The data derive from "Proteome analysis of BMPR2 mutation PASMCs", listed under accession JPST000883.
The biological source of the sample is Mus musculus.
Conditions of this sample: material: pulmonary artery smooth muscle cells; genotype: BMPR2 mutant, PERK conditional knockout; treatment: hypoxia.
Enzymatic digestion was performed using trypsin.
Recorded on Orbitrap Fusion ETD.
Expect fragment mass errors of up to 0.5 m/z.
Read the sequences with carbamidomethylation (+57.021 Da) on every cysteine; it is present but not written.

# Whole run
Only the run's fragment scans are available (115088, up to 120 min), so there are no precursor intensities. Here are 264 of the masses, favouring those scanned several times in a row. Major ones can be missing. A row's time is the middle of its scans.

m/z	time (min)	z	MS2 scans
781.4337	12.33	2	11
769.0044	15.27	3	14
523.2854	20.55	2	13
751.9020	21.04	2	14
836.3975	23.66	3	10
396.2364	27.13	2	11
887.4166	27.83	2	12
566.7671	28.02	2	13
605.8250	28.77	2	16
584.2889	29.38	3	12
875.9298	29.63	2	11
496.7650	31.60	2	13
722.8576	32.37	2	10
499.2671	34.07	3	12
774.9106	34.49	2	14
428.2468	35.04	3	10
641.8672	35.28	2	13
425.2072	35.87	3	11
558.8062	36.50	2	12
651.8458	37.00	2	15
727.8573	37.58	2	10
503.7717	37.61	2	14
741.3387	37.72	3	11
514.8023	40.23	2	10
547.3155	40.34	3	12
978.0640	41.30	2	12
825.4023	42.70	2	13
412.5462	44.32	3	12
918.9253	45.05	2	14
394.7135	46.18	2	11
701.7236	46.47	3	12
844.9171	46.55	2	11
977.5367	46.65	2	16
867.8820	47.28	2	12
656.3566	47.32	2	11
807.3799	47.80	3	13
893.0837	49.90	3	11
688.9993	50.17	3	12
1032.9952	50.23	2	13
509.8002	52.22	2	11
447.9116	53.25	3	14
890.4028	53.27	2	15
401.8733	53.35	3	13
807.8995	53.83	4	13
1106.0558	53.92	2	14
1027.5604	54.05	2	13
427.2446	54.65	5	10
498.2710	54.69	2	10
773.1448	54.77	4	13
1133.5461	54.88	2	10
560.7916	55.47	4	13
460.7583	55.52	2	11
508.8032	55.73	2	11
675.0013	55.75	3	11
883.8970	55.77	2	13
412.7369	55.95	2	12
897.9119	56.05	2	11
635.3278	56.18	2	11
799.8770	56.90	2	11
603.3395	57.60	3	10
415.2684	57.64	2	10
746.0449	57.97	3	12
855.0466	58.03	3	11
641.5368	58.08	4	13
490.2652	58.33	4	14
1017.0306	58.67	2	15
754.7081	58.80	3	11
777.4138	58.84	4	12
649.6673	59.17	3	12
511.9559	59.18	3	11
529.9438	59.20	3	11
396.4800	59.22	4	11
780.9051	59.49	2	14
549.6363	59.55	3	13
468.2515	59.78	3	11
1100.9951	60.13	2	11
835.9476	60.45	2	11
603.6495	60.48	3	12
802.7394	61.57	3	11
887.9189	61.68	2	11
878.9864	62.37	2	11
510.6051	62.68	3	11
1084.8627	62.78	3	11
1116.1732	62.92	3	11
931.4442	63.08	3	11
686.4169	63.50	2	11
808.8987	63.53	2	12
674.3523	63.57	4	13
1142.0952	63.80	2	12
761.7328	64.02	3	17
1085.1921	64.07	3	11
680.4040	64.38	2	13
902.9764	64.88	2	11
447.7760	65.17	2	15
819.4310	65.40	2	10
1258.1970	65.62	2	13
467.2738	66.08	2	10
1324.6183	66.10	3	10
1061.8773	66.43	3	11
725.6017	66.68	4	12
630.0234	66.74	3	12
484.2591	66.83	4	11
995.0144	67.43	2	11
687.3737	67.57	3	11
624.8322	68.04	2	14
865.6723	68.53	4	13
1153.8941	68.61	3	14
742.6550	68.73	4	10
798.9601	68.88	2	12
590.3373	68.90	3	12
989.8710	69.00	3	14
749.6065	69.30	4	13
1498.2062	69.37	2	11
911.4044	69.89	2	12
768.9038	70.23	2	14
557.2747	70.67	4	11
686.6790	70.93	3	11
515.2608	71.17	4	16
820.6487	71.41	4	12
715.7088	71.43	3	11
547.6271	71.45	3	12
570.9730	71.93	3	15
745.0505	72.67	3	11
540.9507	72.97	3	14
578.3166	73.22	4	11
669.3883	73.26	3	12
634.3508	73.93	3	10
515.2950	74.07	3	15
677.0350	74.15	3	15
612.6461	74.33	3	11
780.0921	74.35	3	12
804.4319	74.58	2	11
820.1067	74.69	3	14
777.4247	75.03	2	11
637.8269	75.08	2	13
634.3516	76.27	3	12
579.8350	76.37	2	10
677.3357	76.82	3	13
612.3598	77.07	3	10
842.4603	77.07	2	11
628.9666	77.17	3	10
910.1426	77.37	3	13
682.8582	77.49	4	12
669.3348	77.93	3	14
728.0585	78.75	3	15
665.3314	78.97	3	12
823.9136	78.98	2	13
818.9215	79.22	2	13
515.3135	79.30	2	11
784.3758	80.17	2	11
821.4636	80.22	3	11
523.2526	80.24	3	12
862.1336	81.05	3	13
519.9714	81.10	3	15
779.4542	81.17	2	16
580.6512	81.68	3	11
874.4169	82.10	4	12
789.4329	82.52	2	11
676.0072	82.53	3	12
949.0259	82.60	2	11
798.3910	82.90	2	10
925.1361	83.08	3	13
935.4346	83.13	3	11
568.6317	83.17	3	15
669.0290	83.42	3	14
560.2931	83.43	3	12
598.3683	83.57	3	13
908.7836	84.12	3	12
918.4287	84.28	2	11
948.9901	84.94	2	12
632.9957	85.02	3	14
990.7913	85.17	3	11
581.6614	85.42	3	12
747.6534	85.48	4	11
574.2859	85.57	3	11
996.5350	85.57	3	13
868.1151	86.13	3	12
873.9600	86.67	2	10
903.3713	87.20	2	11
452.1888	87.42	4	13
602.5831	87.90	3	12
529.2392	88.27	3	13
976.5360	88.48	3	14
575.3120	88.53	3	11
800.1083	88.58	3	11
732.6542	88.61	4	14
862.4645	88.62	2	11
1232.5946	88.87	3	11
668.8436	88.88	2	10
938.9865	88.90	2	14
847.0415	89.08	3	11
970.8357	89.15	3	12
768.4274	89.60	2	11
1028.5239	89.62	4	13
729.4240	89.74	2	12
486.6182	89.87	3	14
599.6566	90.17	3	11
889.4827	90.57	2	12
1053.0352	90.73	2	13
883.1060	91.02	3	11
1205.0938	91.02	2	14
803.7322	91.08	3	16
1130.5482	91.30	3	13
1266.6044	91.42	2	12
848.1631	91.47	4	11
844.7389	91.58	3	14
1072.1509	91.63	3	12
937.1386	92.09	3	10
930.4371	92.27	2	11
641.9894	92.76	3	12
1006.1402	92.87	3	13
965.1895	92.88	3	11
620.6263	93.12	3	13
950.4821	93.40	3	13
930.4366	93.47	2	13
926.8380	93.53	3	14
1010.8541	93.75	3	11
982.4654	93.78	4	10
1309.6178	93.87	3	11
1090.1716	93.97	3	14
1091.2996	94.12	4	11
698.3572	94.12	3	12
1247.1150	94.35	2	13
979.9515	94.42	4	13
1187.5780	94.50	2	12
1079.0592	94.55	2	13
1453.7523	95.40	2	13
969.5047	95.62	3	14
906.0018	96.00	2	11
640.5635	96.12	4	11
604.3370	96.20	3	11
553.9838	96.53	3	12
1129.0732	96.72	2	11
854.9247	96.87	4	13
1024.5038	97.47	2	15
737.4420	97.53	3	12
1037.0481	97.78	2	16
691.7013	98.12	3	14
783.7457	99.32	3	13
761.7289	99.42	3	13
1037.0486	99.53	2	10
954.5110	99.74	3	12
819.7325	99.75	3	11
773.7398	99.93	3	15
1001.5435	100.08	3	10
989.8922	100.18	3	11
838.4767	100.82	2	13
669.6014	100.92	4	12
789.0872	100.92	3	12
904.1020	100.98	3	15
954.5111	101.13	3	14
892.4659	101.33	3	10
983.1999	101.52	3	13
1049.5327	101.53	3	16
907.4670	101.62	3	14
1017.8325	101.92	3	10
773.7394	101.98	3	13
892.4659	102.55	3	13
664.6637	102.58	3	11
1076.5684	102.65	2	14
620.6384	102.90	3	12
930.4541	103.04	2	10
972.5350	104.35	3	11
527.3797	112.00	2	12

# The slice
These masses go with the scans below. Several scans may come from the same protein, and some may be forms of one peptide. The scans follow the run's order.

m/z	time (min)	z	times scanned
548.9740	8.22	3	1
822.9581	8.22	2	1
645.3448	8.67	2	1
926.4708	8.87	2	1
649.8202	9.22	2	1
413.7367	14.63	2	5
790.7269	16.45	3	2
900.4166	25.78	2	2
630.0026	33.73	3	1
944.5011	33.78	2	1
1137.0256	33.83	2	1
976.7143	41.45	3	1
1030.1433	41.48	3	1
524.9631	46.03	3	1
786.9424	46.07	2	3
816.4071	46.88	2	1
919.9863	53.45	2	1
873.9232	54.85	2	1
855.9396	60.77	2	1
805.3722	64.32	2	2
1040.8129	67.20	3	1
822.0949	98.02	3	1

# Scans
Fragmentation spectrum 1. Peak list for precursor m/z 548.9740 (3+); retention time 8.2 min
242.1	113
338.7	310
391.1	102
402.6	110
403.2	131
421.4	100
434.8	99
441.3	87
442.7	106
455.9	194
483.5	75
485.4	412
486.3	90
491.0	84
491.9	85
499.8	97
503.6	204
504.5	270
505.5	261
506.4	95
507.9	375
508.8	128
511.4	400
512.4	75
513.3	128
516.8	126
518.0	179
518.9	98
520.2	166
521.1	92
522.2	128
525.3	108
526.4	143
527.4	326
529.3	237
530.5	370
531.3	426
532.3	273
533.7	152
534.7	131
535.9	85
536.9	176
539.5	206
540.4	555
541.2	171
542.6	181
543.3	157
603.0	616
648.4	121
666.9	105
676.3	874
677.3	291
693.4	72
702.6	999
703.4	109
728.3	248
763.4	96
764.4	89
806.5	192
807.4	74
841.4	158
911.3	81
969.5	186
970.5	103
ID: IKAKPTSDKPGSPYR (confidence 99%)
Source protein: Long-chain-fatty-acid--CoA ligase 4 (Acsl4, Q9QUJ7)
Assigned peaks:
242.1	113	b2
338.7	310	y6^2+
391.1	102	?
402.6	110	?
403.2	131	?
421.4	100	b8^2+
434.8	99	?
441.3	87	b4
442.7	106	?
455.9	194	?
483.5	75	?
485.4	412	b9^2+
486.3	90	?
491.0	84	?
491.9	85	?
499.8	97	?
503.6	204	?
504.5	270	?
505.5	261	?
506.4	95	?
507.9	375	?
508.8	128	?
511.4	400	y14^3+
512.4	75	?
513.3	128	?
516.8	126	?
518.0	179	?
518.9	98	?
520.2	166	?
521.1	92	?
522.2	128	y4
525.3	108	?
526.4	143	?
527.4	326	?
529.3	237	?
530.5	370	?
531.3	426	?
532.3	273	?
533.7	152	?
534.7	131	?
535.9	85	?
536.9	176	?
539.5	206	?
540.4	555	?
541.2	171	?
542.6	181	?
543.3	157	?
603.0	616	y11^2+
648.4	121	?
666.9	105	y12^2+
676.3	874	y6
677.3	291	y6 isotope
693.4	72	y13-18^2+
702.6	999	y13^2+
703.4	109	?
728.3	248	?
763.4	96	?
764.4	89	?
806.5	192	?
807.4	74	?
841.4	158	b8
911.3	81	?
969.5	186	b9
970.5	103	b9 isotope

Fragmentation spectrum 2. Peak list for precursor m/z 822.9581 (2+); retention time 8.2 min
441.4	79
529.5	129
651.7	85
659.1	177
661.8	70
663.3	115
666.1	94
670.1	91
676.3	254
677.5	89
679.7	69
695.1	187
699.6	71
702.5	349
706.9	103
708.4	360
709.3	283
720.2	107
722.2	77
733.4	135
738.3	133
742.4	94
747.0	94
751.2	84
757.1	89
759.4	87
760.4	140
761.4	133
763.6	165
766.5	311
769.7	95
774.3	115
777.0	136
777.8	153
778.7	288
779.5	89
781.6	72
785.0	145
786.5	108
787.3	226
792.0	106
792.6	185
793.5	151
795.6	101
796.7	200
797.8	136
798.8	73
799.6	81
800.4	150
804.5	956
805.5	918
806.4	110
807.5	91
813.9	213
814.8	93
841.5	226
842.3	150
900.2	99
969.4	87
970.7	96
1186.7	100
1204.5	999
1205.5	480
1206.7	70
The same neutral mass as scan 1, at another charge and at about the same time. Recurring here: scan 1's b4, b8, b9, y6 and y13^2+.
ID: IKAKPTSDKPGSPYR (confidence 90%)
Source protein: Long-chain-fatty-acid--CoA ligase 4 (Acsl4, Q9QUJ7)
Assigned peaks:
441.4	79	b4
529.5	129	?
651.7	85	?
659.1	177	?
661.8	70	?
663.3	115	?
666.1	94	?
670.1	91	?
676.3	254	y6
677.5	89	y6 isotope
679.7	69	?
695.1	187	?
699.6	71	?
702.5	349	y13^2+
706.9	103	?
708.4	360	b7-18
709.3	283	?
720.2	107	?
722.2	77	?
733.4	135	?
738.3	133	?
742.4	94	?
747.0	94	?
751.2	84	?
757.1	89	?
759.4	87	?
760.4	140	?
761.4	133	?
763.6	165	?
766.5	311	y14^2+
769.7	95	?
774.3	115	?
777.0	136	?
777.8	153	?
778.7	288	?
779.5	89	?
781.6	72	?
785.0	145	?
786.5	108	?
787.3	226	?
792.0	106	?
792.6	185	?
793.5	151	?
795.6	101	?
796.7	200	?
797.8	136	?
798.8	73	?
799.6	81	?
800.4	150	?
804.5	956	y7
805.5	918	?
806.4	110	?
807.5	91	?
813.9	213	p-18^2+
814.8	93	?
841.5	226	b8
842.3	150	b8 isotope
900.2	99	?
969.4	87	b9
970.7	96	?
1186.7	100	?
1204.5	999	y11
1205.5	480	y11 isotope
1206.7	70	?

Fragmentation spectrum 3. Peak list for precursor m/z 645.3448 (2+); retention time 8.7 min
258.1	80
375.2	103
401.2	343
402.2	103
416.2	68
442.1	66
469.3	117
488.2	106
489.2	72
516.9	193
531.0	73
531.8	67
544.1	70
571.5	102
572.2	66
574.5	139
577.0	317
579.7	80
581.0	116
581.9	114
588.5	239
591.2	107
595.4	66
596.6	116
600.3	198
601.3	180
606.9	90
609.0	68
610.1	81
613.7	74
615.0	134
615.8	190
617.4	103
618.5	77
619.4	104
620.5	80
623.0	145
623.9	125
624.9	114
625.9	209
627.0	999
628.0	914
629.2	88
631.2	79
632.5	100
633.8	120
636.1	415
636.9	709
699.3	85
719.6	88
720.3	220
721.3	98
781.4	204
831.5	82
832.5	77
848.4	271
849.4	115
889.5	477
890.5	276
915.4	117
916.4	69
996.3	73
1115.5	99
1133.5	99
ID: REDAVSKEVTR (confidence 98%)
Source protein: Translocon-associated protein subunit gamma (Ssr3, Q9DCF9)
Assigned peaks:
258.1	80	?
375.2	103	y3
401.2	343	b3
402.2	103	b3 isotope
416.2	68	?
442.1	66	?
469.3	117	?
488.2	106	?
489.2	72	?
516.9	193	?
531.0	73	?
531.8	67	?
544.1	70	?
571.5	102	?
572.2	66	?
574.5	139	?
577.0	317	?
579.7	80	?
581.0	116	?
581.9	114	?
588.5	239	?
591.2	107	?
595.4	66	?
596.6	116	?
600.3	198	?
601.3	180	?
606.9	90	?
609.0	68	?
610.1	81	?
613.7	74	?
615.0	134	?
615.8	190	?
617.4	103	?
618.5	77	?
619.4	104	?
620.5	80	?
623.0	145	?
623.9	125	?
624.9	114	?
625.9	209	?
627.0	999	?
628.0	914	?
629.2	88	?
631.2	79	?
632.5	100	y5
633.8	120	?
636.1	415	p-18^2+
636.9	709	?
699.3	85	?
719.6	88	y6
720.3	220	?
721.3	98	?
781.4	204	?
831.5	82	?
832.5	77	?
848.4	271	?
849.4	115	?
889.5	477	y8
890.5	276	y8 isotope
915.4	117	b8
916.4	69	b8 isotope
996.3	73	b9-18
1115.5	99	b10
1133.5	99	y10

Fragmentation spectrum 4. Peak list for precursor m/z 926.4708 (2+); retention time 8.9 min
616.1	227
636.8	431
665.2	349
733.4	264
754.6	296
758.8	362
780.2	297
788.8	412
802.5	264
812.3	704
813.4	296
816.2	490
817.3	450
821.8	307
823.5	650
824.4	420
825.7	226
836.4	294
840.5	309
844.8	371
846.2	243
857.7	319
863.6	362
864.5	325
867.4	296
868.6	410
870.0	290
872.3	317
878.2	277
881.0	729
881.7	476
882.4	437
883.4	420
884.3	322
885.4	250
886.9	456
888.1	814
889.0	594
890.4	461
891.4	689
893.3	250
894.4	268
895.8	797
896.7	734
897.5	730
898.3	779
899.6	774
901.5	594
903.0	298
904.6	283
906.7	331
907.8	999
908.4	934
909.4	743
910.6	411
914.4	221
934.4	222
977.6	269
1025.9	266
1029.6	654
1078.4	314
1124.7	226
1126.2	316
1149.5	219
ID: AKQEADEEKHLNQGVR (confidence 50%)
Source protein: Ephrin type-A receptor 4 (Epha4, Q03137), if the peptide is right
Assigned peaks:
616.1	227	?
636.8	431	?
665.2	349	?
733.4	264	?
754.6	296	?
758.8	362	?
780.2	297	?
788.8	412	?
802.5	264	?
812.3	704	?
813.4	296	?
816.2	490	?
817.3	450	?
821.8	307	?
823.5	650	y7
824.4	420	y7 isotope
825.7	226	?
836.4	294	?
840.5	309	?
844.8	371	?
846.2	243	?
857.7	319	?
863.6	362	?
864.5	325	?
867.4	296	?
868.6	410	?
870.0	290	?
872.3	317	?
878.2	277	?
881.0	729	?
881.7	476	?
882.4	437	?
883.4	420	?
884.3	322	?
885.4	250	?
886.9	456	?
888.1	814	?
889.0	594	?
890.4	461	?
891.4	689	?
893.3	250	?
894.4	268	?
895.8	797	?
896.7	734	?
897.5	730	?
898.3	779	?
899.6	774	?
901.5	594	b8
903.0	298	?
904.6	283	?
906.7	331	?
907.8	999	?
908.4	934	?
909.4	743	?
910.6	411	?
914.4	221	?
934.4	222	?
977.6	269	?
1025.9	266	?
1029.6	654	b9
1078.4	314	?
1124.7	226	?
1126.2	316	?
1149.5	219	b10-17

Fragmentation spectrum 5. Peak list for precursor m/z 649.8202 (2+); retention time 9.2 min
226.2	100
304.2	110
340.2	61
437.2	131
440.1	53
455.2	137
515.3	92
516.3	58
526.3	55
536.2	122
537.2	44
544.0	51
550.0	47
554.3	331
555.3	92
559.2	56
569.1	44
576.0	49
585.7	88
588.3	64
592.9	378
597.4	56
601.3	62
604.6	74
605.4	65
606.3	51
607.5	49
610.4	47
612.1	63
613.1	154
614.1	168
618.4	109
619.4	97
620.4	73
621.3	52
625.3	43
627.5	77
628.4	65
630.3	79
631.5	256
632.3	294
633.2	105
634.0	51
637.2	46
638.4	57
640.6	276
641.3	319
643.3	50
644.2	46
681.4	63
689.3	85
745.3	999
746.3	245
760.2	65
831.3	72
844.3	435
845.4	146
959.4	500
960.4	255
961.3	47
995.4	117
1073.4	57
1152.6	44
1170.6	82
ID: GGPKDVPNTEER (confidence 99%)
Source protein: Nuclear receptor coactivator 4 (Ncoa4, Q5U4H9)
Assigned peaks:
226.2	100	?
304.2	110	y2
340.2	61	b4
437.2	131	b5-18
440.1	53	?
455.2	137	b5
515.3	92	?
516.3	58	?
526.3	55	a6
536.2	122	b6-18
537.2	44	?
544.0	51	?
550.0	47	?
554.3	331	b6
555.3	92	b6 isotope
559.2	56	?
569.1	44	?
576.0	49	?
585.7	88	?
588.3	64	?
592.9	378	y10^2+
597.4	56	?
601.3	62	?
604.6	74	?
605.4	65	?
606.3	51	?
607.5	49	?
610.4	47	?
612.1	63	?
613.1	154	?
614.1	168	?
618.4	109	?
619.4	97	?
620.4	73	?
621.3	52	?
625.3	43	?
627.5	77	?
628.4	65	?
630.3	79	y5-18
631.5	256	?
632.3	294	?
633.2	105	?
634.0	51	?
637.2	46	?
638.4	57	?
640.6	276	p-18^2+
641.3	319	?
643.3	50	?
644.2	46	?
681.4	63	?
689.3	85	?
745.3	999	y6
746.3	245	y6 isotope
760.2	65	?
831.3	72	?
844.3	435	y7
845.4	146	y7 isotope
959.4	500	y8
960.4	255	y8 isotope
961.3	47	?
995.4	117	b10
1073.4	57	?
1152.6	44	?
1170.6	82	?

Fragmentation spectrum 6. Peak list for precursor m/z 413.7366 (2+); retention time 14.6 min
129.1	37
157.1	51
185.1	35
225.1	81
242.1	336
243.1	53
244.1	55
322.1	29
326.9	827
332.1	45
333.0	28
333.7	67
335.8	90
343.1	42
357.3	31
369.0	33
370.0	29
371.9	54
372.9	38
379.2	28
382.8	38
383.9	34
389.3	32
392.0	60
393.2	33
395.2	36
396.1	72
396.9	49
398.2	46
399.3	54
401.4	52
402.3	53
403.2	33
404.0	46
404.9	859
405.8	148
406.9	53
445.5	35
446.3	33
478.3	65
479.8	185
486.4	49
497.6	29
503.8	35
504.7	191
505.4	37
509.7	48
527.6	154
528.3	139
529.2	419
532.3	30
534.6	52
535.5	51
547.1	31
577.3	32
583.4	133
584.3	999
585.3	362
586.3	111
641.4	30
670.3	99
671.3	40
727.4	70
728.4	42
ID: VGSPPLEK (confidence 60%)
Source protein: Trifunctional enzyme subunit beta, mitochondrial (Hadhb, Q99JY0), if the peptide is right
Assigned peaks:
129.1	37	?
157.1	51	b2
185.1	35	?
225.1	81	?
242.1	336	?
243.1	53	?
244.1	55	b3
322.1	29	?
326.9	827	y6-18^2+
332.1	45	?
333.0	28	?
333.7	67	?
335.8	90	y6^2+
343.1	42	?
357.3	31	?
369.0	33	?
370.0	29	?
371.9	54	?
372.9	38	?
379.2	28	?
382.8	38	?
383.9	34	?
389.3	32	y3
392.0	60	?
393.2	33	?
395.2	36	?
396.1	72	?
396.9	49	?
398.2	46	?
399.3	54	?
401.4	52	?
402.3	53	?
403.2	33	?
404.0	46	?
404.9	859	p-18^2+
405.8	148	?
406.9	53	?
445.5	35	?
446.3	33	?
478.3	65	?
479.8	185	?
486.4	49	y4
497.6	29	?
503.8	35	?
504.7	191	?
505.4	37	?
509.7	48	?
527.6	154	?
528.3	139	?
529.2	419	?
532.3	30	?
534.6	52	?
535.5	51	?
547.1	31	?
577.3	32	?
583.4	133	y5
584.3	999	?
585.3	362	?
586.3	111	?
641.4	30	?
670.3	99	y6
671.3	40	y6 isotope
727.4	70	y7
728.4	42	y7 isotope

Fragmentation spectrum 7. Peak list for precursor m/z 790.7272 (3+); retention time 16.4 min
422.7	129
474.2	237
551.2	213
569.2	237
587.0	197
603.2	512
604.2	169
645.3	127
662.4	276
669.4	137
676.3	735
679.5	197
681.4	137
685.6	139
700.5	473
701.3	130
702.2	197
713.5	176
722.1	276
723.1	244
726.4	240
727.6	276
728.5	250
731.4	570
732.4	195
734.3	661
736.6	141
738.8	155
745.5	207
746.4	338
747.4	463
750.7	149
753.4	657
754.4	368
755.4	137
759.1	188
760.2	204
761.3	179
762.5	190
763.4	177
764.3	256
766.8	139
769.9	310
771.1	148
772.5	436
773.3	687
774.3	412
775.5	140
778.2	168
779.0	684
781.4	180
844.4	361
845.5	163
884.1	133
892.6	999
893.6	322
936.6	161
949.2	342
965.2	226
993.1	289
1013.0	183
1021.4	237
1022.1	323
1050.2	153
ID: LGTGGGGSPDKSPSAQELKEQGNR (confidence 90%)
Source protein: E3 ubiquitin-protein ligase CHIP (Stub1, Q9WUD1)
Assigned peaks:
422.7	129	?
474.2	237	y4
551.2	213	?
569.2	237	b8-18
587.0	197	b8 or y10^2+
603.2	512	y5
604.2	169	y5 isotope
645.3	127	?
662.4	276	?
669.4	137	?
676.3	735	?
679.5	197	?
681.4	137	?
685.6	139	?
700.5	473	y21^3+
701.3	130	?
702.2	197	?
713.5	176	?
722.1	276	?
723.1	244	?
726.4	240	?
727.6	276	?
728.5	250	?
731.4	570	y6
732.4	195	y6 isotope
734.3	661	y22^3+
736.6	141	?
738.8	155	?
745.5	207	?
746.4	338	?
747.4	463	?
750.7	149	?
753.4	657	y23^3+
754.4	368	?
755.4	137	?
759.1	188	?
760.2	204	?
761.3	179	?
762.5	190	?
763.4	177	?
764.3	256	?
766.8	139	?
769.9	310	?
771.1	148	?
772.5	436	?
773.3	687	?
774.3	412	?
775.5	140	?
778.2	168	?
779.0	684	?
781.4	180	?
844.4	361	y7
845.5	163	y7 isotope
884.1	133	?
892.6	999	y16^2+
893.6	322	?
936.6	161	?
949.2	342	b20^2+
965.2	226	?
993.1	289	y19^2+
1013.0	183	?
1021.4	237	y20^2+
1022.1	323	?
1050.2	153	y21^2+

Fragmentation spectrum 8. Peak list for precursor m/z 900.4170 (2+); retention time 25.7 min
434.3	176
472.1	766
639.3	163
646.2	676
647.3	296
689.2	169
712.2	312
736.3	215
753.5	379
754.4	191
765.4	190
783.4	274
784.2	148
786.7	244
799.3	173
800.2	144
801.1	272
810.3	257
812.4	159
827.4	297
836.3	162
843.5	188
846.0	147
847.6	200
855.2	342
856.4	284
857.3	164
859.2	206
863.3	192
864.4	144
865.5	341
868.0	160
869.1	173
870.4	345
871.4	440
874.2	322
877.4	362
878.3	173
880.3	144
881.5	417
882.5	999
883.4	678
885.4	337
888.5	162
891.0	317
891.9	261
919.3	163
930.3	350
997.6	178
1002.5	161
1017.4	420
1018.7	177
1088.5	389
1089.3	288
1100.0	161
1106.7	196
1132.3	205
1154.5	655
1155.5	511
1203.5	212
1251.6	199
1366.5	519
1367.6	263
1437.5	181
ID: AKYAYDSAFHPDTGEK (confidence 99%)
Source protein: Sideroflexin-1 (Sfxn1, Q99JR1)
Assigned peaks:
434.3	176	b4 or y4
472.1	766	?
639.3	163	?
646.2	676	y6
647.3	296	y6 isotope
689.2	169	?
712.2	312	b6
736.3	215	?
753.5	379	?
754.4	191	?
765.4	190	?
783.4	274	y7
784.2	148	y7 isotope
786.7	244	?
799.3	173	b7
800.2	144	?
801.1	272	?
810.3	257	?
812.4	159	?
827.4	297	b15^2+
836.3	162	?
843.5	188	?
846.0	147	?
847.6	200	?
855.2	342	?
856.4	284	?
857.3	164	?
859.2	206	?
863.3	192	?
864.4	144	?
865.5	341	?
868.0	160	?
869.1	173	?
870.4	345	b8
871.4	440	?
874.2	322	?
877.4	362	?
878.3	173	?
880.3	144	?
881.5	417	?
882.5	999	?
883.4	678	?
885.4	337	?
888.5	162	?
891.0	317	p-18^2+
891.9	261	?
919.3	163	?
930.3	350	y8
997.6	178	?
1002.5	161	?
1017.4	420	b9
1018.7	177	?
1088.5	389	y10
1089.3	288	y10 isotope
1100.0	161	?
1106.7	196	?
1132.3	205	?
1154.5	655	b10
1155.5	511	b10 isotope
1203.5	212	y11
1251.6	199	b11
1366.5	519	y12
1367.6	263	y12 isotope
1437.5	181	y13

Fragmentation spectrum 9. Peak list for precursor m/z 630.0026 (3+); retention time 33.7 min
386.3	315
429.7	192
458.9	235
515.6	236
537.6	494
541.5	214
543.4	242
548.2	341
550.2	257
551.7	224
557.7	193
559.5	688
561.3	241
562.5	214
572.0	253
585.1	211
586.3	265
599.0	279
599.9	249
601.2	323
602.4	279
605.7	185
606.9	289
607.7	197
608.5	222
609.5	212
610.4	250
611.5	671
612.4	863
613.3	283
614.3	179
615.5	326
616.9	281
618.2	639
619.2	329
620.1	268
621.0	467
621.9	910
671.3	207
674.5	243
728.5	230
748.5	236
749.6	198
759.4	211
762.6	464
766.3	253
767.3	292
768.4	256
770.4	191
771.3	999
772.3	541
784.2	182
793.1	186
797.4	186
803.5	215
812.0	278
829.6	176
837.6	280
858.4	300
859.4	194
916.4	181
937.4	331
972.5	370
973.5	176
ID: KKAQEAFLNSPLQEER (confidence 99%)
Source protein: Nuclear receptor coactivator 4 (Ncoa4, Q5U4H9)
Assigned peaks:
386.3	315	y6^2+
429.7	192	?
458.9	235	b8^2+
515.6	236	?
537.6	494	?
541.5	214	?
543.4	242	?
548.2	341	?
550.2	257	?
551.7	224	?
557.7	193	?
559.5	688	b10^2+
561.3	241	y4
562.5	214	?
572.0	253	?
585.1	211	?
586.3	265	?
599.0	279	?
599.9	249	?
601.2	323	?
602.4	279	?
605.7	185	?
606.9	289	?
607.7	197	?
608.5	222	?
609.5	212	?
610.4	250	?
611.5	671	?
612.4	863	?
613.3	283	?
614.3	179	?
615.5	326	?
616.9	281	y10^2+
618.2	639	?
619.2	329	?
620.1	268	?
621.0	467	?
621.9	910	?
671.3	207	?
674.5	243	?
728.5	230	b13^2+
748.5	236	?
749.6	198	?
759.4	211	?
762.6	464	?
766.3	253	?
767.3	292	?
768.4	256	?
770.4	191	?
771.3	999	y6
772.3	541	y6 isotope
784.2	182	?
793.1	186	b14^2+
797.4	186	?
803.5	215	b7
812.0	278	?
829.6	176	?
837.6	280	?
858.4	300	y7
859.4	194	y7 isotope
916.4	181	b8
937.4	331	?
972.5	370	y8
973.5	176	y8 isotope

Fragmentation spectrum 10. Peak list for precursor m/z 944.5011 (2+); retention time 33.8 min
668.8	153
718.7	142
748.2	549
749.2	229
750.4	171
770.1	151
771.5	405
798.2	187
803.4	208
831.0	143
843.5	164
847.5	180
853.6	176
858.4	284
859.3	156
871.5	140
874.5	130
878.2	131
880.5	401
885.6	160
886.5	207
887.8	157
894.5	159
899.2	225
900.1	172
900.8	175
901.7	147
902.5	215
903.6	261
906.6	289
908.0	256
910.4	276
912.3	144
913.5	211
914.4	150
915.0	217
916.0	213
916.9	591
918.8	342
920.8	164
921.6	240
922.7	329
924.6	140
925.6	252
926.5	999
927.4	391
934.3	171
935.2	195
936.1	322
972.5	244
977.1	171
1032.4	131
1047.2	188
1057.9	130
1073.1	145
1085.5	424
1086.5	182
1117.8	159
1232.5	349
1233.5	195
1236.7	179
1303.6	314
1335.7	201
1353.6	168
Same neutral mass as scan 9, at another charge and at about the same time. Shared peaks include scan 9's b7, y6, y7 and y8.
ID: KKAQEAFLNSPLQEER (confidence 90%)
Source protein: Nuclear receptor coactivator 4 (Ncoa4, Q5U4H9)
Assigned peaks:
668.8	153	?
718.7	142	?
748.2	549	?
749.2	229	?
750.4	171	?
770.1	151	?
771.5	405	y6
798.2	187	?
803.4	208	b7
831.0	143	?
843.5	164	?
847.5	180	?
853.6	176	?
858.4	284	y7
859.3	156	y7 isotope
871.5	140	?
874.5	130	?
878.2	131	?
880.5	401	y15^2+
885.6	160	?
886.5	207	?
887.8	157	?
894.5	159	?
899.2	225	?
900.1	172	?
900.8	175	?
901.7	147	?
902.5	215	?
903.6	261	?
906.6	289	?
908.0	256	?
910.4	276	?
912.3	144	?
913.5	211	?
914.4	150	?
915.0	217	?
916.0	213	?
916.9	591	?
918.8	342	?
920.8	164	?
921.6	240	?
922.7	329	?
924.6	140	?
925.6	252	?
926.5	999	?
927.4	391	?
934.3	171	?
935.2	195	?
936.1	322	?
972.5	244	y8
977.1	171	?
1032.4	131	?
1047.2	188	?
1057.9	130	?
1073.1	145	?
1085.5	424	y9
1086.5	182	y9 isotope
1117.8	159	?
1232.5	349	y10
1233.5	195	y10 isotope
1236.7	179	?
1303.6	314	y11
1335.7	201	?
1353.6	168	?

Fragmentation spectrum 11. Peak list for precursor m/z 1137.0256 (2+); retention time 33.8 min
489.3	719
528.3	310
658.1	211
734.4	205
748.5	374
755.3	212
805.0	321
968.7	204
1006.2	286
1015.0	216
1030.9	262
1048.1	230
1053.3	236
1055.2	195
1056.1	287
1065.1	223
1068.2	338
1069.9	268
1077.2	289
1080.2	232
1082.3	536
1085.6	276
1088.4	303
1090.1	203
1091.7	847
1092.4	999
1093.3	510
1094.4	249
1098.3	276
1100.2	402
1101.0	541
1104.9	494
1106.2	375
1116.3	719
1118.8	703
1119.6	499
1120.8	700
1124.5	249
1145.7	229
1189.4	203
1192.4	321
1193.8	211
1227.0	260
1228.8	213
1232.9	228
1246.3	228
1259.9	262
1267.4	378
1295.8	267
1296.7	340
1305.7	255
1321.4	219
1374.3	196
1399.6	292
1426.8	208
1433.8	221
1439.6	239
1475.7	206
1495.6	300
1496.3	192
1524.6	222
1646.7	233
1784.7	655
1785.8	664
ID: LNMHMNVQNGKWESDPSGTK (confidence 90%)
Source protein: Amyloid-beta precursor protein (App, P12023)
Assigned peaks:
489.3	719	y5
528.3	310	?
658.1	211	?
734.4	205	?
748.5	374	?
755.3	212	?
805.0	321	?
968.7	204	?
1006.2	286	y9
1015.0	216	?
1030.9	262	?
1048.1	230	?
1053.3	236	?
1055.2	195	?
1056.1	287	?
1065.1	223	?
1068.2	338	?
1069.9	268	?
1077.2	289	?
1080.2	232	?
1082.3	536	b9
1085.6	276	?
1088.4	303	?
1090.1	203	?
1091.7	847	?
1092.4	999	?
1093.3	510	?
1094.4	249	?
1098.3	276	?
1100.2	402	?
1101.0	541	?
1104.9	494	?
1106.2	375	?
1116.3	719	?
1118.8	703	?
1119.6	499	?
1120.8	700	?
1124.5	249	?
1145.7	229	?
1189.4	203	?
1192.4	321	?
1193.8	211	?
1227.0	260	?
1228.8	213	?
1232.9	228	?
1246.3	228	?
1259.9	262	?
1267.4	378	b11
1295.8	267	?
1296.7	340	?
1305.7	255	y12
1321.4	219	?
1374.3	196	?
1399.6	292	?
1426.8	208	?
1433.8	221	y13
1439.6	239	?
1475.7	206	?
1495.6	300	?
1496.3	192	?
1524.6	222	?
1646.7	233	y15
1784.7	655	b15
1785.8	664	b15 isotope

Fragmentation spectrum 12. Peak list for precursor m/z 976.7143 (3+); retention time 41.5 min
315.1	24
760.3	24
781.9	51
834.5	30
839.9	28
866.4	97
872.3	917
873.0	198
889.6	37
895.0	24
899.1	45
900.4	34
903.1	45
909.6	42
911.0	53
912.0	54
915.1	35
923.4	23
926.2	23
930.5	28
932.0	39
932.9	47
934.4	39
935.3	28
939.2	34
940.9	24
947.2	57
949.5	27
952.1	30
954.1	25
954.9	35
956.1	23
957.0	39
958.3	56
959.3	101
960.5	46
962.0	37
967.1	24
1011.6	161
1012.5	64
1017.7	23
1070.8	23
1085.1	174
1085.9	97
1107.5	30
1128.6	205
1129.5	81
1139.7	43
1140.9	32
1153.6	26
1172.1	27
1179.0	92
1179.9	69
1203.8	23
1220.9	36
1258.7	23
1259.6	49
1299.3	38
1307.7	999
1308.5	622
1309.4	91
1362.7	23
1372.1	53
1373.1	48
ID: ANEPCTSFAECVCDDNCEKEAMYK (confidence 90%)
Source protein: Nuclear receptor coactivator 4 (Ncoa4, Q5U4H9)
Assigned peaks:
315.1	24	b3
760.3	24	b7
781.9	51	y12^2+
834.5	30	?
839.9	28	?
866.4	97	y21-18^3+ or y21-17^3+
872.3	917	y21^3+
873.0	198	?
889.6	37	?
895.0	24	?
899.1	45	?
900.4	34	?
903.1	45	?
909.6	42	?
911.0	53	?
912.0	54	?
915.1	35	?
923.4	23	?
926.2	23	?
930.5	28	?
932.0	39	?
932.9	47	?
934.4	39	?
935.3	28	?
939.2	34	?
940.9	24	?
947.2	57	?
949.5	27	?
952.1	30	?
954.1	25	?
954.9	35	?
956.1	23	?
957.0	39	?
958.3	56	?
959.3	101	?
960.5	46	?
962.0	37	?
967.1	24	?
1011.6	161	y16^2+
1012.5	64	?
1017.7	23	?
1070.8	23	?
1085.1	174	y17^2+
1085.9	97	?
1107.5	30	b10
1128.6	205	y18^2+
1129.5	81	?
1139.7	43	?
1140.9	32	?
1153.6	26	?
1172.1	27	?
1179.0	92	y19^2+
1179.9	69	?
1203.8	23	?
1220.9	36	?
1258.7	23	?
1259.6	49	?
1299.3	38	?
1307.7	999	y21^2+
1308.5	622	?
1309.4	91	?
1362.7	23	?
1372.1	53	y22^2+
1373.1	48	?

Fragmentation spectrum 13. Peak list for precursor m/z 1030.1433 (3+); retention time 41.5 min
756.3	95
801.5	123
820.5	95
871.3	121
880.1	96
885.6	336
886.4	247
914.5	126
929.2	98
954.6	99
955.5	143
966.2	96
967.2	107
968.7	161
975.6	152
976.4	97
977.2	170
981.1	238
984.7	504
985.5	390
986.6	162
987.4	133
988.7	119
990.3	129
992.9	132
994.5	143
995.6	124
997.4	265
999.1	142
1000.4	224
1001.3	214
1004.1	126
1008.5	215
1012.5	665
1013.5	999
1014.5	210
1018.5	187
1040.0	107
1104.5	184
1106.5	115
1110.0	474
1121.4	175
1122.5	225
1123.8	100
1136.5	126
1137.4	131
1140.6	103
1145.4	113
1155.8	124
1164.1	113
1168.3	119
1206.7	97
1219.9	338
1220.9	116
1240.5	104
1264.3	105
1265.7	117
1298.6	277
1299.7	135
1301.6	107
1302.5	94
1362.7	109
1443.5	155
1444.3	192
ID: EGGHIVYDHLPTPSSPHESENEECVRI (confidence 90%)
Source protein: Arginase-2, mitochondrial (Arg2, O08691)
Assigned peaks:
756.3	95	b7
801.5	123	?
820.5	95	?
871.3	121	b8
880.1	96	?
885.6	336	y15^2+
886.4	247	?
914.5	126	?
929.2	98	?
954.6	99	?
955.5	143	?
966.2	96	?
967.2	107	?
968.7	161	?
975.6	152	?
976.4	97	?
977.2	170	?
981.1	238	?
984.7	504	y17^2+
985.5	390	?
986.6	162	?
987.4	133	?
988.7	119	?
990.3	129	?
992.9	132	?
994.5	143	?
995.6	124	?
997.4	265	?
999.1	142	?
1000.4	224	?
1001.3	214	?
1004.1	126	?
1008.5	215	b9
1012.5	665	?
1013.5	999	?
1014.5	210	?
1018.5	187	?
1040.0	107	?
1104.5	184	?
1106.5	115	?
1110.0	474	y19^2+
1121.4	175	b10
1122.5	225	?
1123.8	100	?
1136.5	126	?
1137.4	131	?
1140.6	103	?
1145.4	113	?
1155.8	124	?
1164.1	113	?
1168.3	119	?
1206.7	97	?
1219.9	338	?
1220.9	116	?
1240.5	104	?
1264.3	105	?
1265.7	117	?
1298.6	277	?
1299.7	135	?
1301.6	107	b12-18
1302.5	94	b12-18 isotope
1362.7	109	?
1443.5	155	?
1444.3	192	?

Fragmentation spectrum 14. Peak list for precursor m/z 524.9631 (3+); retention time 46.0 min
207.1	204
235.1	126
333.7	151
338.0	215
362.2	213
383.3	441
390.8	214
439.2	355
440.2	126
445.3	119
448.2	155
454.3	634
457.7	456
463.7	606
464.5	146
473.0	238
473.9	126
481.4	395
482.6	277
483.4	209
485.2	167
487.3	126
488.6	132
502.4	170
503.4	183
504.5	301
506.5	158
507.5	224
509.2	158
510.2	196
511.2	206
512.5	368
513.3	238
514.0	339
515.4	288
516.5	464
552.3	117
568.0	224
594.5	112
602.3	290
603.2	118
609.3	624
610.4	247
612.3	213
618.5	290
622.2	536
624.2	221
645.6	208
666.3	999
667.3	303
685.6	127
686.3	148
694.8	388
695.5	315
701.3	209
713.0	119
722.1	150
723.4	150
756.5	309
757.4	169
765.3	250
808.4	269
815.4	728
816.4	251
ID: LAPATGTPVVGGLTYR (confidence 99%)
Source protein: Arginase-2, mitochondrial (Arg2, O08691)
Assigned peaks:
207.1	204	?
235.1	126	?
333.7	151	?
338.0	215	y2
362.2	213	?
383.3	441	y7^2+
390.8	214	?
439.2	355	y3
440.2	126	y3 isotope
445.3	119	?
448.2	155	?
454.3	634	b10^2+
457.7	456	?
463.7	606	?
464.5	146	?
473.0	238	?
473.9	126	?
481.4	395	y9^2+
482.6	277	?
483.4	209	?
485.2	167	?
487.3	126	?
488.6	132	?
502.4	170	?
503.4	183	?
504.5	301	?
506.5	158	?
507.5	224	?
509.2	158	?
510.2	196	?
511.2	206	b6 or b12^2+
512.5	368	?
513.3	238	?
514.0	339	?
515.4	288	?
516.5	464	?
552.3	117	y4
568.0	224	b13^2+
594.5	112	?
602.3	290	?
603.2	118	?
609.3	624	y5
610.4	247	y5 isotope
612.3	213	b7
618.5	290	b14^2+
622.2	536	?
624.2	221	?
645.6	208	?
666.3	999	y6
667.3	303	y6 isotope
685.6	127	?
686.3	148	?
694.8	388	y14^2+
695.5	315	?
701.3	209	?
713.0	119	?
722.1	150	?
723.4	150	?
756.5	309	?
757.4	169	?
765.3	250	y7
808.4	269	b9
815.4	728	?
816.4	251	?

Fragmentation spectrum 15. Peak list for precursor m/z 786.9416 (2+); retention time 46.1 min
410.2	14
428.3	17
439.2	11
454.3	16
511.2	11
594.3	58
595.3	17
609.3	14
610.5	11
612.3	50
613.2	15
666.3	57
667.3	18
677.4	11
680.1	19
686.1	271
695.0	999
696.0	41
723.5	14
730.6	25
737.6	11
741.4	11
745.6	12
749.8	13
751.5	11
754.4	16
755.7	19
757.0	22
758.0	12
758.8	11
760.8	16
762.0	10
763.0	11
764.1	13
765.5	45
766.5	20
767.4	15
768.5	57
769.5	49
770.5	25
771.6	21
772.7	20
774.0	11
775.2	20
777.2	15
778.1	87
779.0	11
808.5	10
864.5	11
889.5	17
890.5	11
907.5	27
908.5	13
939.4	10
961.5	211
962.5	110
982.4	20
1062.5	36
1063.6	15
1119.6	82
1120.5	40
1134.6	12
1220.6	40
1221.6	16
Same neutral mass as scan 14, at another charge and at about the same time. The peaks in common include that scan's b7, y6, y7 and y14^2+.
ID: LAPATGTPVVGGLTYR (confidence 99%)
Source protein: Arginase-2, mitochondrial (Arg2, O08691)
Assigned peaks:
410.2	14	?
428.3	17	?
439.2	11	?
454.3	16	?
511.2	11	?
594.3	58	b7-18
595.3	17	b7-18 isotope
609.3	14	?
610.5	11	?
612.3	50	b7
613.2	15	b7 isotope
666.3	57	y6
667.3	18	y6 isotope
677.4	11	?
680.1	19	?
686.1	271	y14-18^2+
695.0	999	y14^2+
696.0	41	?
723.5	14	?
730.6	25	y15^2+
737.6	11	?
741.4	11	?
745.6	12	?
749.8	13	?
751.5	11	?
754.4	16	?
755.7	19	?
757.0	22	?
758.0	12	?
758.8	11	?
760.8	16	?
762.0	10	?
763.0	11	?
764.1	13	?
765.5	45	y7
766.5	20	y7 isotope
767.4	15	?
768.5	57	?
769.5	49	?
770.5	25	?
771.6	21	?
772.7	20	?
774.0	11	?
775.2	20	?
777.2	15	?
778.1	87	p-18^2+
779.0	11	?
808.5	10	?
864.5	11	?
889.5	17	?
890.5	11	?
907.5	27	b10
908.5	13	b10 isotope
939.4	10	?
961.5	211	y9
962.5	110	y9 isotope
982.4	20	?
1062.5	36	y10
1063.6	15	y10 isotope
1119.6	82	y11
1120.5	40	y11 isotope
1134.6	12	?
1220.6	40	y12
1221.6	16	y12 isotope

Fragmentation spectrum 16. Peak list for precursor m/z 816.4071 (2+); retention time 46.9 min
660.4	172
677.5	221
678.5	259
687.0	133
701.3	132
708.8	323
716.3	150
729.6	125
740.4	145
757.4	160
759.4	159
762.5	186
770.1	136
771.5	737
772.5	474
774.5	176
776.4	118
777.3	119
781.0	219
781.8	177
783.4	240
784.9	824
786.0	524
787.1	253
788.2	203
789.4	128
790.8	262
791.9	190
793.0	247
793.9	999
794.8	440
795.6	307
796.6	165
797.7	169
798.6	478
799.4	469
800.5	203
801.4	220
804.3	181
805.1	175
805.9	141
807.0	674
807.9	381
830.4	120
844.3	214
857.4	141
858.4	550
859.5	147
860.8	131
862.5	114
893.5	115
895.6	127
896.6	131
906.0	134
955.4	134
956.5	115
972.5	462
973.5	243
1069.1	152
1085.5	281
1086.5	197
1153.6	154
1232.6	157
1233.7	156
Relative to scan 9, the neutral mass is about 256.19 Da lighter. The peaks in common include scan 9's y6, y7 and y8. Shifted by that mass: scan 9's b8 to 660.4 (b6 here).
ID: AQEAFLNSPLQEER (confidence 90%)
Source protein: Nuclear receptor coactivator 4 (Ncoa4, Q5U4H9)
Assigned peaks:
660.4	172	b6
677.5	221	?
678.5	259	?
687.0	133	?
701.3	132	?
708.8	323	?
716.3	150	?
729.6	125	?
740.4	145	?
757.4	160	b7-17
759.4	159	?
762.5	186	?
770.1	136	?
771.5	737	y6
772.5	474	y6 isotope
774.5	176	?
776.4	118	?
777.3	119	?
781.0	219	?
781.8	177	?
783.4	240	?
784.9	824	?
786.0	524	?
787.1	253	?
788.2	203	?
789.4	128	?
790.8	262	?
791.9	190	?
793.0	247	?
793.9	999	?
794.8	440	?
795.6	307	?
796.6	165	?
797.7	169	?
798.6	478	?
799.4	469	?
800.5	203	?
801.4	220	?
804.3	181	?
805.1	175	?
805.9	141	?
807.0	674	p-18^2+
807.9	381	?
830.4	120	?
844.3	214	b8-17
857.4	141	?
858.4	550	y7
859.5	147	y7 isotope
860.8	131	?
862.5	114	?
893.5	115	?
895.6	127	?
896.6	131	?
906.0	134	?
955.4	134	?
956.5	115	?
972.5	462	y8
973.5	243	y8 isotope
1069.1	152	?
1085.5	281	y9
1086.5	197	y9 isotope
1153.6	154	?
1232.6	157	y10
1233.7	156	?

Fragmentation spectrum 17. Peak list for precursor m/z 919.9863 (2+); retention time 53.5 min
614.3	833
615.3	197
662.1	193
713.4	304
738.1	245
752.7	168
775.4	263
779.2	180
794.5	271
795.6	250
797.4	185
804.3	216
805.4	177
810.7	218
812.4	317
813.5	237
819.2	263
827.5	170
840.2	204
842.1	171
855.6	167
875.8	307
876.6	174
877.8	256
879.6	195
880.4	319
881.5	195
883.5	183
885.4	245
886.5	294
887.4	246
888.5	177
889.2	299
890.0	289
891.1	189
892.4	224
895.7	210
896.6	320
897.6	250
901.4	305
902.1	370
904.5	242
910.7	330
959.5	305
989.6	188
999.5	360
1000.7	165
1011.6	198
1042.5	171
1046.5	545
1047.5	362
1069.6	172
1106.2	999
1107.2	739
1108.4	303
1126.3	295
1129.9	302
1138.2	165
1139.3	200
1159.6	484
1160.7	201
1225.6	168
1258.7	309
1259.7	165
ID: SDQSYVISFVVPNQKK (confidence 99%)
Source protein: Long-chain-fatty-acid--CoA ligase 4 (Acsl4, Q9QUJ7)
Assigned peaks:
614.3	833	y5
615.3	197	y5 isotope
662.1	193	?
713.4	304	y6
738.1	245	?
752.7	168	?
775.4	263	b7-18
779.2	180	?
794.5	271	?
795.6	250	?
797.4	185	?
804.3	216	?
805.4	177	?
810.7	218	?
812.4	317	y7
813.5	237	?
819.2	263	?
827.5	170	?
840.2	204	?
842.1	171	?
855.6	167	?
875.8	307	?
876.6	174	?
877.8	256	?
879.6	195	?
880.4	319	b8
881.5	195	b8 isotope
883.5	183	?
885.4	245	?
886.5	294	?
887.4	246	?
888.5	177	?
889.2	299	?
890.0	289	?
891.1	189	?
892.4	224	?
895.7	210	?
896.6	320	?
897.6	250	?
901.4	305	?
902.1	370	?
904.5	242	?
910.7	330	p-18^2+
959.5	305	y8
989.6	188	?
999.5	360	?
1000.7	165	?
1011.6	198	?
1042.5	171	?
1046.5	545	y9
1047.5	362	y9 isotope
1069.6	172	?
1106.2	999	?
1107.2	739	?
1108.4	303	?
1126.3	295	?
1129.9	302	?
1138.2	165	?
1139.3	200	?
1159.6	484	y10
1160.7	201	y10 isotope
1225.6	168	b11
1258.7	309	y11
1259.7	165	y11 isotope

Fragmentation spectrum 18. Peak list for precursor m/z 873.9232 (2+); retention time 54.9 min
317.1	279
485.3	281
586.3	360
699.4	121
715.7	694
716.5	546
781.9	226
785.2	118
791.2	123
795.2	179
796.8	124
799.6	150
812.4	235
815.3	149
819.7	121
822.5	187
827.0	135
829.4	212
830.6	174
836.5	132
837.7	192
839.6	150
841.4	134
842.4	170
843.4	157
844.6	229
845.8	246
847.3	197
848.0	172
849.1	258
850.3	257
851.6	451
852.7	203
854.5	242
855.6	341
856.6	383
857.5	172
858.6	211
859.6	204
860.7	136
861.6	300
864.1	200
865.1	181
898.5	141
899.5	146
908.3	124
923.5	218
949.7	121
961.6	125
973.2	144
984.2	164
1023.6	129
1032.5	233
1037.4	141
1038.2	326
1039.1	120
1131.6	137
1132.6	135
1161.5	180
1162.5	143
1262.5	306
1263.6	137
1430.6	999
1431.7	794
ID: CGVPDSGDFLLTPGSPK (confidence 90%)
Source protein: Neutrophil collagenase (Mmp8, O70138)
Assigned peaks:
317.1	279	b3
485.3	281	y5
586.3	360	y6
699.4	121	y7
715.7	694	y14^2+
716.5	546	?
781.9	226	?
785.2	118	?
791.2	123	?
795.2	179	?
796.8	124	?
799.6	150	?
812.4	235	y8
815.3	149	?
819.7	121	?
822.5	187	?
827.0	135	?
829.4	212	?
830.6	174	?
836.5	132	?
837.7	192	?
839.6	150	?
841.4	134	?
842.4	170	?
843.4	157	?
844.6	229	?
845.8	246	?
847.3	197	?
848.0	172	?
849.1	258	?
850.3	257	?
851.6	451	?
852.7	203	?
854.5	242	?
855.6	341	?
856.6	383	?
857.5	172	?
858.6	211	?
859.6	204	?
860.7	136	?
861.6	300	?
864.1	200	?
865.1	181	?
898.5	141	?
899.5	146	?
908.3	124	?
923.5	218	?
949.7	121	?
961.6	125	?
973.2	144	?
984.2	164	?
1023.6	129	?
1032.5	233	?
1037.4	141	?
1038.2	326	?
1039.1	120	?
1131.6	137	y11
1132.6	135	?
1161.5	180	b11
1162.5	143	b11 isotope
1262.5	306	b12
1263.6	137	b12 isotope
1430.6	999	y14
1431.7	794	y14 isotope

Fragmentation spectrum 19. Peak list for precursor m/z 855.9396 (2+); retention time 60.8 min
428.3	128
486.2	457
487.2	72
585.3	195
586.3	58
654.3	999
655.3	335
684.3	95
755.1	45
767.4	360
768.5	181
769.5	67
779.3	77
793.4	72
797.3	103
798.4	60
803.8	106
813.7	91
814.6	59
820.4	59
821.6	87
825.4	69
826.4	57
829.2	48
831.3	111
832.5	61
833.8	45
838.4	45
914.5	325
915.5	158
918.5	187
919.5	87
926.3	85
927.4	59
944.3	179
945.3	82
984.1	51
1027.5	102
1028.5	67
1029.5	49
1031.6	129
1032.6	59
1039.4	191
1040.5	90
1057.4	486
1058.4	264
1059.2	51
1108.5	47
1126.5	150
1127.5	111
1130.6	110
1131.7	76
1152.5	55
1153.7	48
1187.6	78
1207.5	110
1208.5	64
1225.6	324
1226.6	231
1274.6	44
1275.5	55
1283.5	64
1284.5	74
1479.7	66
Against scan 17, this peptide measures about 128.09 Da lighter. Recurring here: scan 17's b11. Moved by the same mass: scan 17's y5 to 486.2 (y4 here), y6 to 585.3 (y5 here), y7 to 684.3 (y6 here), y8 to 831.3 (y7 here), y9 to 918.5 (y8 here).
ID: SDQSYVISFVVPNQK (confidence 99%)
Source protein: Long-chain-fatty-acid--CoA ligase 4 (Acsl4, Q9QUJ7)
Assigned peaks:
428.3	128	?
486.2	457	y4
487.2	72	y4 isotope
585.3	195	y5
586.3	58	y5 isotope
654.3	999	?
655.3	335	?
684.3	95	y6
755.1	45	y13^2+
767.4	360	?
768.5	181	?
769.5	67	?
779.3	77	?
793.4	72	b7
797.3	103	?
798.4	60	?
803.8	106	?
813.7	91	?
814.6	59	?
820.4	59	?
821.6	87	?
825.4	69	?
826.4	57	?
829.2	48	?
831.3	111	y7
832.5	61	y7 isotope
833.8	45	?
838.4	45	?
914.5	325	?
915.5	158	?
918.5	187	y8
919.5	87	y8 isotope
926.3	85	?
927.4	59	?
944.3	179	?
945.3	82	?
984.1	51	?
1027.5	102	b9
1028.5	67	b9 isotope
1029.5	49	?
1031.6	129	y9
1032.6	59	y9 isotope
1039.4	191	?
1040.5	90	?
1057.4	486	?
1058.4	264	?
1059.2	51	?
1108.5	47	b10-18
1126.5	150	b10
1127.5	111	b10 isotope
1130.6	110	y10
1131.7	76	y10 isotope
1152.5	55	?
1153.7	48	?
1187.6	78	?
1207.5	110	b11-18
1208.5	64	?
1225.6	324	b11
1226.6	231	b11 isotope
1274.6	44	?
1275.5	55	?
1283.5	64	?
1284.5	74	?
1479.7	66	?

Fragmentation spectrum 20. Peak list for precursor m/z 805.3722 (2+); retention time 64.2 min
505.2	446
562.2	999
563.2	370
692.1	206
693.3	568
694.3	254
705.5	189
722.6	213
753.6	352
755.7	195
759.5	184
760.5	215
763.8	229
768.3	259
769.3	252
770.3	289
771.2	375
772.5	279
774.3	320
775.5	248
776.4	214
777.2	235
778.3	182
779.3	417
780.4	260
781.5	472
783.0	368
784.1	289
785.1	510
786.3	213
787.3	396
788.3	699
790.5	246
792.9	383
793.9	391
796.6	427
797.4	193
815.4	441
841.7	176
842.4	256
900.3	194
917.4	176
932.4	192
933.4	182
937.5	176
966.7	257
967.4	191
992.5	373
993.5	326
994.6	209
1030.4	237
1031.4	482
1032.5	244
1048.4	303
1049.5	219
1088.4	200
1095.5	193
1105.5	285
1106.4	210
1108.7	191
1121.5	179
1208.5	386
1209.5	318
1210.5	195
ID: NSSLSEWLMGPTCK (confidence 90%)
Source protein: Nuclear receptor coactivator 4 (Ncoa4, Q5U4H9)
Assigned peaks:
505.2	446	y4
562.2	999	y5
563.2	370	y5 isotope
692.1	206	?
693.3	568	y6
694.3	254	y6 isotope
705.5	189	?
722.6	213	?
753.6	352	?
755.7	195	?
759.5	184	?
760.5	215	?
763.8	229	?
768.3	259	?
769.3	252	?
770.3	289	?
771.2	375	?
772.5	279	?
774.3	320	?
775.5	248	?
776.4	214	?
777.2	235	?
778.3	182	?
779.3	417	?
780.4	260	?
781.5	472	?
783.0	368	?
784.1	289	?
785.1	510	?
786.3	213	?
787.3	396	?
788.3	699	?
790.5	246	?
792.9	383	?
793.9	391	?
796.6	427	p-18^2+
797.4	193	?
815.4	441	?
841.7	176	?
842.4	256	?
900.3	194	b8-17
917.4	176	b8
932.4	192	?
933.4	182	?
937.5	176	?
966.7	257	?
967.4	191	?
992.5	373	y8
993.5	326	?
994.6	209	?
1030.4	237	b9-18
1031.4	482	?
1032.5	244	?
1048.4	303	b9
1049.5	219	b9 isotope
1088.4	200	b10-17
1095.5	193	?
1105.5	285	b10
1106.4	210	b10 isotope
1108.7	191	?
1121.5	179	y9
1208.5	386	y10
1209.5	318	y10 isotope
1210.5	195	?

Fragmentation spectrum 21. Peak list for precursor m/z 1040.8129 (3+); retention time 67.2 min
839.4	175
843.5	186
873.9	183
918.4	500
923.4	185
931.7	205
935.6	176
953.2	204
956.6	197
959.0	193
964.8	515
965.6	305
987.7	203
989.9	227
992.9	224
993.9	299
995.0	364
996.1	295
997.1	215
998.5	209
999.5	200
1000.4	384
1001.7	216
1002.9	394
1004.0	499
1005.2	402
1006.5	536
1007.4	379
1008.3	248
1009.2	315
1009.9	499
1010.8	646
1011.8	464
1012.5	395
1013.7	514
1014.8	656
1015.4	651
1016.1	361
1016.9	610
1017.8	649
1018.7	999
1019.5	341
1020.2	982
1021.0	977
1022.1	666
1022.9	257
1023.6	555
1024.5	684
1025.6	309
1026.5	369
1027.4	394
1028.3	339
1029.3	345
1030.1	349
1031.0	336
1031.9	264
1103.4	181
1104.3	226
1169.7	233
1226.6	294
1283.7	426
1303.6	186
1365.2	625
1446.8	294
ID: no reliable match

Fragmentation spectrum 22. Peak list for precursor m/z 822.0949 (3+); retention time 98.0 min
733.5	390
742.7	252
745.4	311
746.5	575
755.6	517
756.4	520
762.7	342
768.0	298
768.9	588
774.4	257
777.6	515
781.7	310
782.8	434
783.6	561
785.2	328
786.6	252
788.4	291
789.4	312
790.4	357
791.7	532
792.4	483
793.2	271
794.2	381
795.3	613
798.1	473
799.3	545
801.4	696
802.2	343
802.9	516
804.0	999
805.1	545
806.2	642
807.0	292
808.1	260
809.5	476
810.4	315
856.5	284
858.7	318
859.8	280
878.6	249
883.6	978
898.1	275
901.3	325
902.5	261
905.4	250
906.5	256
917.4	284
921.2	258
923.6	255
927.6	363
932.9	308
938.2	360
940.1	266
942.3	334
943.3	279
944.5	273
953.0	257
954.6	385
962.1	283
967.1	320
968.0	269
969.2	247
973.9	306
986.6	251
ID: unassigned

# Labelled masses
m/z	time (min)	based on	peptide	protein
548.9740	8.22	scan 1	IKAKPTSDKPGSPYR	Acsl4
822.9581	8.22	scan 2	IKAKPTSDKPGSPYR	Acsl4
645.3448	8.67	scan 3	REDAVSKEVTR	Ssr3
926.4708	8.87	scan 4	AKQEADEEKHLNQGVR (uncertain)	Epha4, if the peptide is right
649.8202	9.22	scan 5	GGPKDVPNTEER	Ncoa4
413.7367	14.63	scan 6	VGSPPLEK (uncertain)	Hadhb, if the peptide is right
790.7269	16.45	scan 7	LGTGGGGSPDKSPSAQELKEQGNR	Stub1
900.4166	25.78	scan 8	AKYAYDSAFHPDTGEK	Sfxn1
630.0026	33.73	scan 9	KKAQEAFLNSPLQEER	Ncoa4
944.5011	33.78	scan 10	KKAQEAFLNSPLQEER	Ncoa4
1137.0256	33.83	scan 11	LNMHMNVQNGKWESDPSGTK	App
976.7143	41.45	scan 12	ANEPCTSFAECVCDDNCEKEAMYK	Ncoa4
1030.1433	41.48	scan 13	EGGHIVYDHLPTPSSPHESENEECVRI	Arg2
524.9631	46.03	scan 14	LAPATGTPVVGGLTYR	Arg2
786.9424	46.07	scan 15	LAPATGTPVVGGLTYR	Arg2
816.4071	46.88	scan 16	AQEAFLNSPLQEER	Ncoa4
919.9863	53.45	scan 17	SDQSYVISFVVPNQKK	Acsl4
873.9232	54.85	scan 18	CGVPDSGDFLLTPGSPK	Mmp8
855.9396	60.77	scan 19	SDQSYVISFVVPNQK	Acsl4
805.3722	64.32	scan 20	NSSLSEWLMGPTCK	Ncoa4
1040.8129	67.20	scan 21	unknown	-
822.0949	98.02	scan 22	unknown	-

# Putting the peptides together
- Scans 1, 2, 17 and 19: 3 peptides of Long-chain-fatty-acid--CoA ligase 4 (Acsl4, Q9QUJ7). These scans cover residues 46-60 and 607-622 of its 711 residues.
- Scans 5, 9, 10, 12, 16 and 20: 5 peptides of Nuclear receptor coactivator 4 (Ncoa4, Q5U4H9). These scans cover residues 417-440, 503-528 and 574-589 of its 625 residues.
- Scans 13, 14 and 15: 2 peptides of Arginase-2, mitochondrial (Arg2, O08691). These scans cover residues 259-274 and 328-354 of its 354 residues.